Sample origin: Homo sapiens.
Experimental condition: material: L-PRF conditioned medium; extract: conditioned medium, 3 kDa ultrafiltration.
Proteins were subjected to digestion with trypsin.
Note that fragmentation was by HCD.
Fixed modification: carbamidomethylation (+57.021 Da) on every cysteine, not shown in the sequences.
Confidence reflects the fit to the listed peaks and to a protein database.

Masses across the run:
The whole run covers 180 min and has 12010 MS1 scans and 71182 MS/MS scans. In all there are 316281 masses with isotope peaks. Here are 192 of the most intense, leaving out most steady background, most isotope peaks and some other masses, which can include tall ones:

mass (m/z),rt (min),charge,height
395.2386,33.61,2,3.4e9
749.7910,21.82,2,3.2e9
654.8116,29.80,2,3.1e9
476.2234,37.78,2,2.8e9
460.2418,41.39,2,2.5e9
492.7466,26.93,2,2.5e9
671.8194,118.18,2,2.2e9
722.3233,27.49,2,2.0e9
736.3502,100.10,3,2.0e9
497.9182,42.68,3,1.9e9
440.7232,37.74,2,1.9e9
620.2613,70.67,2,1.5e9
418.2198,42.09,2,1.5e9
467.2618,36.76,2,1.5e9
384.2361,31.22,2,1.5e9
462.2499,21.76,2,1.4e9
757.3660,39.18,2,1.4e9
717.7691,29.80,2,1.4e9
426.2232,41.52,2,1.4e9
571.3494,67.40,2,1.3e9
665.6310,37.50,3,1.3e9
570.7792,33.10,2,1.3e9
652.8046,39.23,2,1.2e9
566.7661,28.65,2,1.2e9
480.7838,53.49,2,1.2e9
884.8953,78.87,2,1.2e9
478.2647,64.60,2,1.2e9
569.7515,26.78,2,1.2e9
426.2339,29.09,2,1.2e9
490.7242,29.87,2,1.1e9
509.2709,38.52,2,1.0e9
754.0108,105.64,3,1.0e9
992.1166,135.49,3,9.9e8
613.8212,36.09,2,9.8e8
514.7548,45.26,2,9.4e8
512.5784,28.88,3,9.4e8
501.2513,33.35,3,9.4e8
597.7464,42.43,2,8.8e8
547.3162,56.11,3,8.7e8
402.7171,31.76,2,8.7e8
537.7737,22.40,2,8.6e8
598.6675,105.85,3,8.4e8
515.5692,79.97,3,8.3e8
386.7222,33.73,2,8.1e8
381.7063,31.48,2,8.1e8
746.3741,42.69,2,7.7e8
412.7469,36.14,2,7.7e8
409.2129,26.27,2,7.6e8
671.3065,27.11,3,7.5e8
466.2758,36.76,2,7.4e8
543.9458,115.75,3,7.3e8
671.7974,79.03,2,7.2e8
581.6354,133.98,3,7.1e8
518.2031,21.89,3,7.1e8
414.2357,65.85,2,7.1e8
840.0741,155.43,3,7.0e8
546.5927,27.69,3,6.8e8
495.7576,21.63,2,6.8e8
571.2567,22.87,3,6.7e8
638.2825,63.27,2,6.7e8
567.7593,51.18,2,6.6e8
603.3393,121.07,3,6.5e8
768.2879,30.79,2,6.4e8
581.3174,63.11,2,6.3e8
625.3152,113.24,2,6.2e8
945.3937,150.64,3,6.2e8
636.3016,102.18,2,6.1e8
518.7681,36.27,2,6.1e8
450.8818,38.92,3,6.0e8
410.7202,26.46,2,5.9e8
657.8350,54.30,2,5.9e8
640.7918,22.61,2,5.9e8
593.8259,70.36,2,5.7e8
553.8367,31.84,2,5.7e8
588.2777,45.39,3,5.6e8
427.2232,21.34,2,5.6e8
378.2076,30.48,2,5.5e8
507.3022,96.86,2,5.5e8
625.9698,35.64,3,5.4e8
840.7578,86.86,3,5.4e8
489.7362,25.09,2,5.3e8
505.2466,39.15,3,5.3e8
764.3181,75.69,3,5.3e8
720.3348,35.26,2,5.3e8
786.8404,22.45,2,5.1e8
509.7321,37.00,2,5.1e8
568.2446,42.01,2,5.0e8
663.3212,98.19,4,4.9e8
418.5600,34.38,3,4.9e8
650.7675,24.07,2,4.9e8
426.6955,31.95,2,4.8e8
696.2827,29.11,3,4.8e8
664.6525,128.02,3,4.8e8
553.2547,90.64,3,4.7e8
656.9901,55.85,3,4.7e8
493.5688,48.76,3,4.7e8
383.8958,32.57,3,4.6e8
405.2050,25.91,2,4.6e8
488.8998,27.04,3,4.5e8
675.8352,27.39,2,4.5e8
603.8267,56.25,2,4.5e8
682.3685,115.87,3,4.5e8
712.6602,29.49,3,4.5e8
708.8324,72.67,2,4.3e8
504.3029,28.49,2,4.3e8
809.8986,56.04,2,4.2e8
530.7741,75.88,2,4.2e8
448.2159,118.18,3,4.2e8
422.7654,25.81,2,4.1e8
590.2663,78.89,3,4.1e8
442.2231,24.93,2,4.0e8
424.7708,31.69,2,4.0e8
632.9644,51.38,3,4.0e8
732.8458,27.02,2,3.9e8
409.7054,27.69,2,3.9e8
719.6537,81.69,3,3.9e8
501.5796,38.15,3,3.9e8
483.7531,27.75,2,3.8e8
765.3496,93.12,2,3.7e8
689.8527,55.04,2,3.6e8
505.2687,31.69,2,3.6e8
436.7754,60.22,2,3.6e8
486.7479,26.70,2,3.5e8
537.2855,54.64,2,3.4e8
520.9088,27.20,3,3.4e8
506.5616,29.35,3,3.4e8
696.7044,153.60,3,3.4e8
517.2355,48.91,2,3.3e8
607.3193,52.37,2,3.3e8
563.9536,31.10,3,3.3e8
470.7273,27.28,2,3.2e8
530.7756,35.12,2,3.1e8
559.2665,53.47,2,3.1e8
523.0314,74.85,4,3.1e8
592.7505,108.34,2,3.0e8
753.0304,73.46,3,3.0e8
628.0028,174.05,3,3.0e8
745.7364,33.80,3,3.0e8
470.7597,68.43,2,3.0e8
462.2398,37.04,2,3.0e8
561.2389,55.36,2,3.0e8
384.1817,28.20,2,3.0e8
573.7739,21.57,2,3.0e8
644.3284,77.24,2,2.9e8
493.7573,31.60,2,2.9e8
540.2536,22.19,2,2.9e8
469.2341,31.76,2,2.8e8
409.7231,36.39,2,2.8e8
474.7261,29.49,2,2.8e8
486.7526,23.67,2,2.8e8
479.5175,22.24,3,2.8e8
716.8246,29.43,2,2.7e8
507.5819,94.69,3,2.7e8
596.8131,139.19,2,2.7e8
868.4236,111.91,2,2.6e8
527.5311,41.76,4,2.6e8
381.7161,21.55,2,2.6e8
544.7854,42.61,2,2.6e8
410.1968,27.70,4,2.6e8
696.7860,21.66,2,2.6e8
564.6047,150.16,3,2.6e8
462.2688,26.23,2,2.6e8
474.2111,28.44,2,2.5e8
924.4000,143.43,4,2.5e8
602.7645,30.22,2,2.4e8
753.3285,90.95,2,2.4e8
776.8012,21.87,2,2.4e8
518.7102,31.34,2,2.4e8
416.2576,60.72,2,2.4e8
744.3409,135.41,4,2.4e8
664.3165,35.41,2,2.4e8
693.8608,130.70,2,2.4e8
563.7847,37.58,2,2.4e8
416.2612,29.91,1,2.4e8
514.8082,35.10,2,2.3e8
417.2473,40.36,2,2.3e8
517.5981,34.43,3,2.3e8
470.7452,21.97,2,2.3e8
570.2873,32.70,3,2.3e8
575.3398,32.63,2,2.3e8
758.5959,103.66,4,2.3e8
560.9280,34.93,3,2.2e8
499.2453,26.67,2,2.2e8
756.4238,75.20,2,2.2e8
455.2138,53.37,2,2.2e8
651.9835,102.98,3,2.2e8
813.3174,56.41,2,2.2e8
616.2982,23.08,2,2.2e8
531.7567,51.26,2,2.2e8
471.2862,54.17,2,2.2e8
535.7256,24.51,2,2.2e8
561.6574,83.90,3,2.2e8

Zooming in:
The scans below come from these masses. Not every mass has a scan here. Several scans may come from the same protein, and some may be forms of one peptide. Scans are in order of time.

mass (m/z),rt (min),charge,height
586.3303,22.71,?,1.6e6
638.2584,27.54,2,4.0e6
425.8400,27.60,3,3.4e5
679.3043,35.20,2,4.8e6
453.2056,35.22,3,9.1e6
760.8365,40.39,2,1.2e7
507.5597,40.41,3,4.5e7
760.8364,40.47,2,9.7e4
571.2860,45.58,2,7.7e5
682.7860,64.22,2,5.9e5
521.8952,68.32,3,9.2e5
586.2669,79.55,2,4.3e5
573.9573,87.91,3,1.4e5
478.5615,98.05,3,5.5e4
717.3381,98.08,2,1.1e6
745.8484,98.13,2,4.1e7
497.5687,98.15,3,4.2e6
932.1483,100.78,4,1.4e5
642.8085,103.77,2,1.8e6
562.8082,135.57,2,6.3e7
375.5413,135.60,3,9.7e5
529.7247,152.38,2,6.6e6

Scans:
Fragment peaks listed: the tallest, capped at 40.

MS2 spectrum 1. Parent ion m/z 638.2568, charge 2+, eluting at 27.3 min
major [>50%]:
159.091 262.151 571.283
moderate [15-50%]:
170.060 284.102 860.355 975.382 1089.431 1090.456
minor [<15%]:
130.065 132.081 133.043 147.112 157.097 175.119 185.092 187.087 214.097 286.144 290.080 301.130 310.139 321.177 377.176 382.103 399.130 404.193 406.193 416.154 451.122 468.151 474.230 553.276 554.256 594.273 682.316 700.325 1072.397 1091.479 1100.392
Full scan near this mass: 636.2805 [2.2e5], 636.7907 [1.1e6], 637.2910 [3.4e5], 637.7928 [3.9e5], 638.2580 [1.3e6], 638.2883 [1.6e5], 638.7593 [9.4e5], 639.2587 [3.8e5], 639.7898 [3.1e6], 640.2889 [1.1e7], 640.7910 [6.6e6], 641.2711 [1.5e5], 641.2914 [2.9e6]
Peptide matches:
1) WNDCEPPDSR	secure, 99%
Source protein: Histidine-rich glycoprotein (HRG, P04196)
Annotated peaks:
y5+	571.283
imm. W	159.091
y2+	262.151
y8+	975.382
y9+	1089.431
y7+	860.355
b2-NH3+	284.102
b3-NH3+	399.130
y6+	700.325
y4+	474.230
b3+	416.154
y5-NH3+	554.256
y1+	175.119
y5++	286.144
y9-NH3+	1072.397
b2+	301.130
y3+	377.176
y6-H2O+	682.316
internal PPD	310.139
y5-H2O+	553.276
imm. C(cam)	133.043
internal CE	290.080

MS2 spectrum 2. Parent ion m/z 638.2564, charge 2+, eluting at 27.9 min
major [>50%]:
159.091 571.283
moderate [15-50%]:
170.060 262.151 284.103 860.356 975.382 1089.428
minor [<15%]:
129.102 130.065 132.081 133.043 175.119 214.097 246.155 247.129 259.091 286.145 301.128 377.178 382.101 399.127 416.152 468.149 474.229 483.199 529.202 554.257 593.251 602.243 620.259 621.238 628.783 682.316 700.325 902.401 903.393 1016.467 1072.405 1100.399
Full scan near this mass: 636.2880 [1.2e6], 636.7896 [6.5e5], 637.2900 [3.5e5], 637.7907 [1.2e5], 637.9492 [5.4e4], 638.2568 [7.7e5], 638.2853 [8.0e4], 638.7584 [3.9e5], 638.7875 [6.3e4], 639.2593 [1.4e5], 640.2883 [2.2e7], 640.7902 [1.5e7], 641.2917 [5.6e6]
Same precursor as scan 1. The peaks in common include scan 1's y3+, y4+, y5+, y5++, y6+, y7+, y8+ and y9+.
Peptide matches:
1) WNDCEPPDSR	secure, 99%
Source protein: Histidine-rich glycoprotein (HRG, P04196)
Annotated peaks:
y5+	571.283
imm. W	159.091
y2+	262.151
y8+	975.382
y7+	860.356
y9+	1089.428
b2-NH3+	284.103
b3-NH3+	399.127
y6+	700.325
y4+	474.229
y5++	286.145
y5-NH3+	554.257
b3+	416.152
y1+	175.119
imm. C(cam)	133.043
y6-H2O+	682.316
b2+	301.128
y9-NH3+	1072.405
y3+	377.178

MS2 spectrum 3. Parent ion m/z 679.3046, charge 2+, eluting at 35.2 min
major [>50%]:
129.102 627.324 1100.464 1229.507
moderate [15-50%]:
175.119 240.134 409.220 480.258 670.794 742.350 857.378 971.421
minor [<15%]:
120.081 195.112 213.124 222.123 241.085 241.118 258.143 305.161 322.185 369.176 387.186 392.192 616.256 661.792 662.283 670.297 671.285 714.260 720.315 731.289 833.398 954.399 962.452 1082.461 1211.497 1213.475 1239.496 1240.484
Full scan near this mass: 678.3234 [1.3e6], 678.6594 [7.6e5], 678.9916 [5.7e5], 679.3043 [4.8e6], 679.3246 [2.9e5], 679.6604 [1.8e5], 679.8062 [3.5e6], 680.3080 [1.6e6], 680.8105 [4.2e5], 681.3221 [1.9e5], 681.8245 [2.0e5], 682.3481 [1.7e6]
Peptide matches:
1) KEENDDFASFR	secure, 99%
Source protein: Histidine-rich glycoprotein (HRG, P04196)
Annotated peaks:
y10+	1229.507
y9+	1100.464
y5+	627.324
y8+	971.421
y6+	742.350
b2-H2O+	240.134
y7+	857.378
prec-NH3++	670.794
y4+	480.258
y1+	175.119
y3+	409.220
y10-H2O+	1211.497
y9-H2O+	1082.461
imm. F	120.081
b6+	731.289
b2+	258.143
b2-NH3+	241.118
b3+	387.186
b5+	616.256
b3-H2O+	369.176
prec-H2O++	670.297
y2-NH3+	305.161
y8-NH3+	954.399
y2+	322.185
b6-NH3+	714.260
y3-NH3+	392.192

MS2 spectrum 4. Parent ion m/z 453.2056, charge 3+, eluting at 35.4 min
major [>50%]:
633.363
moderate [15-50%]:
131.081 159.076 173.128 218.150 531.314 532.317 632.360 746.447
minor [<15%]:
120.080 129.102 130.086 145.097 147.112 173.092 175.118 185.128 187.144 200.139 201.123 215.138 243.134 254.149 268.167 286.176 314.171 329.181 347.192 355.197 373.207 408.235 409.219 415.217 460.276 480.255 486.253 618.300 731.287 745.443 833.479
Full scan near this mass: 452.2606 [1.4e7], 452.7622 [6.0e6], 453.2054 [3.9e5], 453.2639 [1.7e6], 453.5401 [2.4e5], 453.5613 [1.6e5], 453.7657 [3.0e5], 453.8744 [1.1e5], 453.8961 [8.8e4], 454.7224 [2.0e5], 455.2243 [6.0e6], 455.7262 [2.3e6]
The same neutral mass as scan 3, at another charge and at about the same time. The peaks in common include scan 3's b6+, y1+, y3+ and y4+.
Peptide matches:
1) KEENDDFASFR	favoured, 75%
2) something else	outside chance, 25%
Source protein: Histidine-rich glycoprotein (HRG, P04196), if the peptide is right
Annotated peaks:
imm. F	120.080
y4+	480.255
y3+	409.219
y5++	314.171
b6+	731.287
y1+	175.118

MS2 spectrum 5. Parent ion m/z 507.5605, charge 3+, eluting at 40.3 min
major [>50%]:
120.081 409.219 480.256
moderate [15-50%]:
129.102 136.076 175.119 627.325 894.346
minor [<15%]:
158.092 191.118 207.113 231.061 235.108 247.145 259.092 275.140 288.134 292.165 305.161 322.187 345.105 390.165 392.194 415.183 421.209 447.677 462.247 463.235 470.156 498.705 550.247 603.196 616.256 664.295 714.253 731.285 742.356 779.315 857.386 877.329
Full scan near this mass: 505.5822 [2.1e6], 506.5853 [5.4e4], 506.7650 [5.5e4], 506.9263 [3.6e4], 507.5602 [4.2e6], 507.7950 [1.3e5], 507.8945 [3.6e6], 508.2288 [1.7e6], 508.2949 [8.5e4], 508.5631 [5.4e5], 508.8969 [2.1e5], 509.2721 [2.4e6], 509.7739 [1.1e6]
Relative to scan 3, this peptide measures about 163.07 Da heavier. Recurring here: scan 3's y1+, y2+, y3+, y4+, y5+, y6+ and y7+. Shifted by that mass: scan 3's b2+ to 421.209 (b3+ here), b3+ to 550.247 (b4+ here), b5+ to 779.315 (b6+ here), b6+ to 894.346 (b7+ here).
Peptide matches:
1) YKEENDDFASFR	probable, 95%
Source protein: Histidine-rich glycoprotein (HRG, P04196)
Annotated peaks:
imm. F	120.081
y4+	480.256
y3+	409.219
imm. Y	136.076
y5+	627.325
y1+	175.119
b7+	894.346
y6+	742.356
y2-NH3+	305.161
y2+	322.187
b2+	292.165
internal SF	235.108
internal SF-CO	207.113
y1-NH3+	158.092
b3+	421.209
b7-NH3+	877.329
b6+	779.315
y4-H2O+	462.247
b4+	550.247
b6++	390.165
y3-NH3+	392.194
y4-NH3+	463.235
internal NDD	345.105
y7+	857.386
b7++	447.677
b5+	664.295
internal DD	231.061
b2-NH3+	275.140
internal EE	259.092

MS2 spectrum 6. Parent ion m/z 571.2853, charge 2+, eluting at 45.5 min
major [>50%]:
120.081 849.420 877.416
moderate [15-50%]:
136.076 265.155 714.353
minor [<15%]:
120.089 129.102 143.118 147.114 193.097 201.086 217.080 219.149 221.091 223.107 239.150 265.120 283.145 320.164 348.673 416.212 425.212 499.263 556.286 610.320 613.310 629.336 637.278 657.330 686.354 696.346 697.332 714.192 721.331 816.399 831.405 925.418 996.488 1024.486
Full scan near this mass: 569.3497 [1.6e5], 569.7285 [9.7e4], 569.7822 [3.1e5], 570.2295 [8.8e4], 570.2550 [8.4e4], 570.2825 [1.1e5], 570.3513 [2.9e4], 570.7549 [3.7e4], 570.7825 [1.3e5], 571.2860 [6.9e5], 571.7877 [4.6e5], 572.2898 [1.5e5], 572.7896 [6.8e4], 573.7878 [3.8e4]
Peptide matches:
1) VRGGEGTGYFV	secure, 99%
Source protein: Histidine-rich glycoprotein (HRG, P04196)
Annotated peaks:
imm. F	120.081
b9+	877.416
a9+	849.420
b8+	714.353
imm. Y	136.076
y2+	265.155
a10+	996.488
b10+	1024.486
a8+	686.354
b5+	499.263
b7+	657.330
b8-H2O++	348.673
internal GY-CO	193.097
a7+	629.336
b2-NH3+	239.150
b6+	556.286
b8-NH3+	697.332
b7-H2O++	320.164
internal GY	221.091
b8-H2O+	696.346

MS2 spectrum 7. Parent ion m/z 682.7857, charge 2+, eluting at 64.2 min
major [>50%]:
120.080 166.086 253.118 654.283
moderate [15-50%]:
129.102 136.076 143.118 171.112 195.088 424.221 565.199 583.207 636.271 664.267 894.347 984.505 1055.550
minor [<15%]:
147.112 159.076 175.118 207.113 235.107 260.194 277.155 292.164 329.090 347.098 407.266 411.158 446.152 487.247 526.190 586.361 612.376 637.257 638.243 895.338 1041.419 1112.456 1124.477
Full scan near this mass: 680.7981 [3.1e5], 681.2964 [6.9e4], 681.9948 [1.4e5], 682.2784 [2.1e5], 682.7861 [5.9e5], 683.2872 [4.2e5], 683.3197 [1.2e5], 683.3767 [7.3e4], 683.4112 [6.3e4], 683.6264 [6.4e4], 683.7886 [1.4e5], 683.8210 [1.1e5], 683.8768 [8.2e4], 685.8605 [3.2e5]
Against scan 5, the neutral mass is about 156.10 Da lighter. The peaks in common include scan 5's b2+ and b7+. Shifted by that mass: that scan's y2+ to 166.086 (y1+ here), y3+ to 253.118 (y2+ here).
Peptide matches:
1) YKEENDDFASF	secure, 99%
Source protein: Histidine-rich glycoprotein (HRG, P04196)
Annotated peaks:
imm. F	120.080
y1+	166.086
y2+	253.118
b7+	894.347
imm. Y	136.076
y2-H2O+	235.107
b8+	1041.419
b9+	1112.456
b2+	292.164

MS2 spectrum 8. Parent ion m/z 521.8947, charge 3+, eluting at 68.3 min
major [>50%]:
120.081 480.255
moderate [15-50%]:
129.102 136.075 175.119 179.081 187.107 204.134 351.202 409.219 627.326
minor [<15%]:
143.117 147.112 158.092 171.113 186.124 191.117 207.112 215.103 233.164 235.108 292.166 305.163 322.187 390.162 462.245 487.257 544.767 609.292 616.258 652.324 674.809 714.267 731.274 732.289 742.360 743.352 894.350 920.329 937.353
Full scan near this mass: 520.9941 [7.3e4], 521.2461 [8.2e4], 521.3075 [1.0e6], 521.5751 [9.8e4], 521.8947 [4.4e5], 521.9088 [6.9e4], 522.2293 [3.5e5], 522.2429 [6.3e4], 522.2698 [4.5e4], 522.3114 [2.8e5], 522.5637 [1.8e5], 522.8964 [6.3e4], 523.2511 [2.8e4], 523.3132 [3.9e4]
Peptide matches: unidentified

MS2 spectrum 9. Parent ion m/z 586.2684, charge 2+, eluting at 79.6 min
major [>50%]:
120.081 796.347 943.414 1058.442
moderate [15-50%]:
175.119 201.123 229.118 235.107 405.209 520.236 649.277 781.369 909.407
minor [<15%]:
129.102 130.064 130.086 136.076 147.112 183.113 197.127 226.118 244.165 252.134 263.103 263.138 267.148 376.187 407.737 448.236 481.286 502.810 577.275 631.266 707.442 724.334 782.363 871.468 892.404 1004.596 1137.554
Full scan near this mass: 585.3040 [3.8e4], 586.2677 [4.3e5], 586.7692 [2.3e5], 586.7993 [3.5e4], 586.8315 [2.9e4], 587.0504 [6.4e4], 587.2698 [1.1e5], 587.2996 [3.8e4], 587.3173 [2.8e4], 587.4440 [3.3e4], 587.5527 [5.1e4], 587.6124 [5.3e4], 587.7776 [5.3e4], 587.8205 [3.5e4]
Peptide matches:
1) IDFFEDTER	secure, 99%
Source protein: Histidine-rich glycoprotein (HRG, P04196)
Annotated peaks:
imm. F	120.081
y7+	943.414
y8+	1058.442
y6+	796.347
y5+	649.277
internal DF-CO	235.107
b2+	229.118
a2+	201.123
y1+	175.119
y4+	520.236
y3+	405.209
y5-H2O+	631.266
b3+	376.187
internal DF	263.103

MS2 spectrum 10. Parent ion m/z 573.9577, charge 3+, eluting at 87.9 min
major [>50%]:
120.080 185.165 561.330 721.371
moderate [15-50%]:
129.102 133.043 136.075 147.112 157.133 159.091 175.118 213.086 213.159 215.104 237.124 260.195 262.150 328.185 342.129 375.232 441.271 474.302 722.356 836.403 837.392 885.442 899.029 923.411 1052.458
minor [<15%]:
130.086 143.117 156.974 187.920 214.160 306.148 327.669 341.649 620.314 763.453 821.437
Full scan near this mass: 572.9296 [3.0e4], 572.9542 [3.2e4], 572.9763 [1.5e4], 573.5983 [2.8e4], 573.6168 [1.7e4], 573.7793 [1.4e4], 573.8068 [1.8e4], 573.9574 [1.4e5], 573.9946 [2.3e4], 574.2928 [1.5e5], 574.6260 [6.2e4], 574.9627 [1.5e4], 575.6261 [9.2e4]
Peptide matches:
1) LVLDVQESDCSVLSR	secure, 99%
Source protein: Histidine-rich glycoprotein (HRG, P04196)
Annotated peaks:
a2+	185.165
y5+	561.330
y6+	721.371
b2+	213.159
y4+	474.302
y3+	375.232
y8+	923.411
y2+	262.150
b4+	441.271
y1+	175.118
imm. C(cam)	133.043
y9+	1052.458
internal VLD	328.185
y7+	836.403
internal DV	215.104

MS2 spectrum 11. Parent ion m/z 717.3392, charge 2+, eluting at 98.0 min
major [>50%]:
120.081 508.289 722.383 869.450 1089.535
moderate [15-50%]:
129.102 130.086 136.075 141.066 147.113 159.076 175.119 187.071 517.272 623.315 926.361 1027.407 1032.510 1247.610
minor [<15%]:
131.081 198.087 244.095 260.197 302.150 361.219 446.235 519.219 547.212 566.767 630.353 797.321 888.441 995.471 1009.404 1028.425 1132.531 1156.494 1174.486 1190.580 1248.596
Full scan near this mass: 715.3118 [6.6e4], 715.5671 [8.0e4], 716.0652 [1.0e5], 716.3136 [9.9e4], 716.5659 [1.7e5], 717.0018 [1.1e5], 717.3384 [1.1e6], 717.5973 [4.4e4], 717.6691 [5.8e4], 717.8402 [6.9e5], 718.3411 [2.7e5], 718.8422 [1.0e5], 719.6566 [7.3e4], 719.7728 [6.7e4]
Peptide matches:
1) GEGTGYFVDFSVR	secure, 99%
Source protein: Histidine-rich glycoprotein (HRG, P04196)
Annotated peaks:
y7+	869.450
y9+	1089.535
imm. F	120.081
y6+	722.383
y4+	508.289
y5+	623.315
a2+	159.076
b2+	187.071
y8+	1032.510
y1+	175.119
imm. Y	136.075
y11+	1247.610
b3+	244.095
y3+	361.219
b6-H2O+	547.212
y10+	1190.580

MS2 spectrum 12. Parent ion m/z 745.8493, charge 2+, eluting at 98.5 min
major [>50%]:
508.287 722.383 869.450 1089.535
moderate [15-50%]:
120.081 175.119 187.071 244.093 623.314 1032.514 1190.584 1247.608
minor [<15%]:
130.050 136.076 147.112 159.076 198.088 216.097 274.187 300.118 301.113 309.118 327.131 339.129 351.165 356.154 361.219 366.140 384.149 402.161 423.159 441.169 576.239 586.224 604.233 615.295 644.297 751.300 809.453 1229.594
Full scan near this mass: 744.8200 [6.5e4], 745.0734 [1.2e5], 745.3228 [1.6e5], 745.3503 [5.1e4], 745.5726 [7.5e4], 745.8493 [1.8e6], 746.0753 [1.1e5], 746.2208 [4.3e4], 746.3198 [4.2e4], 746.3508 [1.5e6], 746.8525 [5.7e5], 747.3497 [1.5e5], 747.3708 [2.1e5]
Relative to scan 11, this peptide measures about 57.02 Da heavier. Recurring here: scan 11's y4+, y5+, y6+, y7+, y8+, y9+, y10+ and y11+. Moved by the same mass: scan 11's b2+ to 244.093 (b3+ here), b3+ to 301.113 (b4+ here).
Peptide matches:
1) GGEGTGYFVDFSVR	secure, 99%
Source protein: Histidine-rich glycoprotein (HRG, P04196)
Annotated peaks:
y7+	869.450
y9+	1089.535
y6+	722.383
y4+	508.287
y5+	623.314
y8+	1032.514
y11+	1247.608
y10+	1190.584
b3+	244.093
y1+	175.119
internal GE	187.071
imm. F	120.081
imm. Y	136.076
y3+	361.219
b5-H2O+	384.149
b7-H2O+	604.233
b6-H2O+	441.169
internal GT	159.076
a3+	216.097
b4+	301.113
y2+	274.187
b5+	402.161
b8-H2O+	751.300
y11-H2O+	1229.594
y11-H2O++	615.295

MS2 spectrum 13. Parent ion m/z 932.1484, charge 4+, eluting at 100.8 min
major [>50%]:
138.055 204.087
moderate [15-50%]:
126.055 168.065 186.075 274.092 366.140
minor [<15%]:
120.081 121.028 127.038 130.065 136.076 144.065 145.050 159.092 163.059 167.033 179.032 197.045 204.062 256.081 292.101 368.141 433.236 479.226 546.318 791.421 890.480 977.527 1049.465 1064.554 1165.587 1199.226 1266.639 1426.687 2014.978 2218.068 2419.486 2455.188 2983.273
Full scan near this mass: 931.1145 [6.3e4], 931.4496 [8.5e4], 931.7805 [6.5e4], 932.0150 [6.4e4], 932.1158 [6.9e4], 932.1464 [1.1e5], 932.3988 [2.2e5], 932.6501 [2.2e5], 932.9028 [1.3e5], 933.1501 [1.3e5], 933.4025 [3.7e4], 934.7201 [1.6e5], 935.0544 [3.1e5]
Peptide matches:
1) VIDFN[Glycan:HexNAc3Hex5NeuAc1]CTTSSVSSALANTK	probable, 90%
Source protein: Histidine-rich glycoprotein (HRG, P04196)
Annotated peaks:
oxonium HexNAc	204.087
oxonium HexNAc fragment	138.055
oxonium HexNAc-2H2O	168.065
oxonium NeuAc-H2O	274.092
oxonium HexHexNAc	366.140
oxonium HexNAc-H2O	186.075
y8+	791.421
oxonium NeuAc	292.101
oxonium HexNAc fragment	144.065
Y0+	2014.978
Y1+	2218.068
y13+	1266.639
y4+	433.236
imm. F	120.081
y12+	1165.587
y14+	1426.687
y11+	1064.554
y5+	546.318
y10+	977.527
y9+	890.480

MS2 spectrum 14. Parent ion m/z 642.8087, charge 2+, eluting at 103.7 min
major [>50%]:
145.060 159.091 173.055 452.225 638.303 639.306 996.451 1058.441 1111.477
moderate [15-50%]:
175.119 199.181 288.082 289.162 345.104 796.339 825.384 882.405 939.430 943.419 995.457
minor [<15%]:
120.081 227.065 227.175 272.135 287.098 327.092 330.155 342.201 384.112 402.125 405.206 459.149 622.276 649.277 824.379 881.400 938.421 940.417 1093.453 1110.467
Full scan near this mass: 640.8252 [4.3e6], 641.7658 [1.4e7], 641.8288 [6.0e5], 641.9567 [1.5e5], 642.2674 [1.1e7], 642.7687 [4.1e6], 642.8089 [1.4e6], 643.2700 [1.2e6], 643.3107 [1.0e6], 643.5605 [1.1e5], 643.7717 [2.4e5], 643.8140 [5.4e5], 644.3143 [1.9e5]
Relative to scan 9, the neutral mass is about 113.08 Da heavier. Shared peaks include that scan's y1+, y3+, y5+, y6+, y7+ and y8+. Shifted by that mass: that scan's b2+ to 342.201 (b3+ here).
Peptide matches:
1) LIDFFEDTER	secure, 99%
Source protein: Histidine-rich glycoprotein (HRG, P04196)
Annotated peaks:
y8+	1058.441
a2+	199.181
y1+	175.119
y7+	943.419
y6+	796.339
imm. F	120.081
y3+	405.206
b3+	342.201
y5+	649.277
b2+	227.175

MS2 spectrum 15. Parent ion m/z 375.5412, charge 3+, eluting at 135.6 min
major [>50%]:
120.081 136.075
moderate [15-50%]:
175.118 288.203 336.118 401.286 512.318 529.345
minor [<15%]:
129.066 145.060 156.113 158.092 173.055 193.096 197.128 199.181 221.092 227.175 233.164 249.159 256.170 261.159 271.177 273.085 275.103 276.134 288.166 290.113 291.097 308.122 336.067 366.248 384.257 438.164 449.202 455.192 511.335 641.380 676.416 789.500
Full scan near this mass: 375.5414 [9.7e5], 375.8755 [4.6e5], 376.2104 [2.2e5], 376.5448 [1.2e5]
Peptide matches:
1) DGYLFQLLR	secure, 99%
Source protein: Histidine-rich glycoprotein (HRG, P04196)
Annotated peaks:
imm. F	120.081
imm. Y	136.075
b3+	336.118
y3+	401.286
y4-NH3+	512.318
y1+	175.118
y2+	288.203
y4+	529.345
y2-NH3+	271.177
b4+	449.202
y5+	676.416
y1-NH3+	158.092
internal LF-CO	233.164
a3+	308.122
internal LL-CO	199.181
internal GY-CO	193.096
a2+	145.060
y4-H2O+	511.335
internal GY	221.092
y3-NH3+	384.257
internal FQ	276.134
internal LL	227.175
internal LF	261.159
y6+	789.500
b2+	173.055

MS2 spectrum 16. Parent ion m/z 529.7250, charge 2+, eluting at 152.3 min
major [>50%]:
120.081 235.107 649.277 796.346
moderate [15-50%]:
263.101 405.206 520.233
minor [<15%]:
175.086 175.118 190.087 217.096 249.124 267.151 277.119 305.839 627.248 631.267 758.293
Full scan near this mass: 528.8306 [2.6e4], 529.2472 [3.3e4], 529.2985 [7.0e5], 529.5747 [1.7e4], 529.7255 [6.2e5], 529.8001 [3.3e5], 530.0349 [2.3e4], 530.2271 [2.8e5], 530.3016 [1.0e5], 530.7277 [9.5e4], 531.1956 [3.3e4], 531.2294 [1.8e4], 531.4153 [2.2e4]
Relative to scan 9, this peptide measures about 113.09 Da lighter. The peaks in common include scan 9's y1+, y3+, y4+, y5+ and y6+. Shifted by that mass: scan 9's b3+ to 263.101 (b2+ here).
Peptide matches:
1) DFFEDTER	secure, 99%
Source protein: Histidine-rich glycoprotein (HRG, P04196)
Annotated peaks:
a2+	235.107
y6+	796.346
imm. F	120.081
y5+	649.277
y4+	520.233
y3+	405.206
b2+	263.101
y1+	175.118
internal FE-CO	249.124
y5-H2O+	631.267
internal FE	277.119

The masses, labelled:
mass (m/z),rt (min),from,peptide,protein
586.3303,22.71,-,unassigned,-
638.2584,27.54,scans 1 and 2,WNDCEPPDSR,HRG
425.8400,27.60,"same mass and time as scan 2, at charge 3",WNDCEPPDSR,HRG
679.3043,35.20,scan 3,KEENDDFASFR,HRG
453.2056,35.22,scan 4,KEENDDFASFR (uncertain),"HRG, if the peptide is right"
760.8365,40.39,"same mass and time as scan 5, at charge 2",YKEENDDFASFR,HRG
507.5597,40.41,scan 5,YKEENDDFASFR,HRG
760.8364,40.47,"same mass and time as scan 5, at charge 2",YKEENDDFASFR,HRG
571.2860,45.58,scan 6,VRGGEGTGYFV,HRG
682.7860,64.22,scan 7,YKEENDDFASF,HRG
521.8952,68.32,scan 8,unassigned,-
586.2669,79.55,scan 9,IDFFEDTER,HRG
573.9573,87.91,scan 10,LVLDVQESDCSVLSR,HRG
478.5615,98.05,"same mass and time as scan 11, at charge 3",GEGTGYFVDFSVR,HRG
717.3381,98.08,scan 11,GEGTGYFVDFSVR,HRG
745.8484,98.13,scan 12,GGEGTGYFVDFSVR,HRG
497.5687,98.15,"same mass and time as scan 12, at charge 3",GGEGTGYFVDFSVR,HRG
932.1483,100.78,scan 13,VIDFN[Glycan:HexNAc3Hex5NeuAc1]CTTSSVSSALANTK,HRG
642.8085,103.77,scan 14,LIDFFEDTER,HRG
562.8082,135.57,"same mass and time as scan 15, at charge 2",DGYLFQLLR,HRG
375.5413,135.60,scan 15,DGYLFQLLR,HRG
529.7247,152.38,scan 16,DFFEDTER,HRG

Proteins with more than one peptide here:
- Scans 1, 2, 3, 5, 6, 7, 9, 10, 11, 12, 13, 14, 15 and 16: 13 peptides of Histidine-rich glycoprotein (HRG, P04196). These scans cover residues 44-52, 69-83, 86-95, 121-139, 144-153, 165-176 and 186-201 of its 525 residues. Scan 4 may belong here too.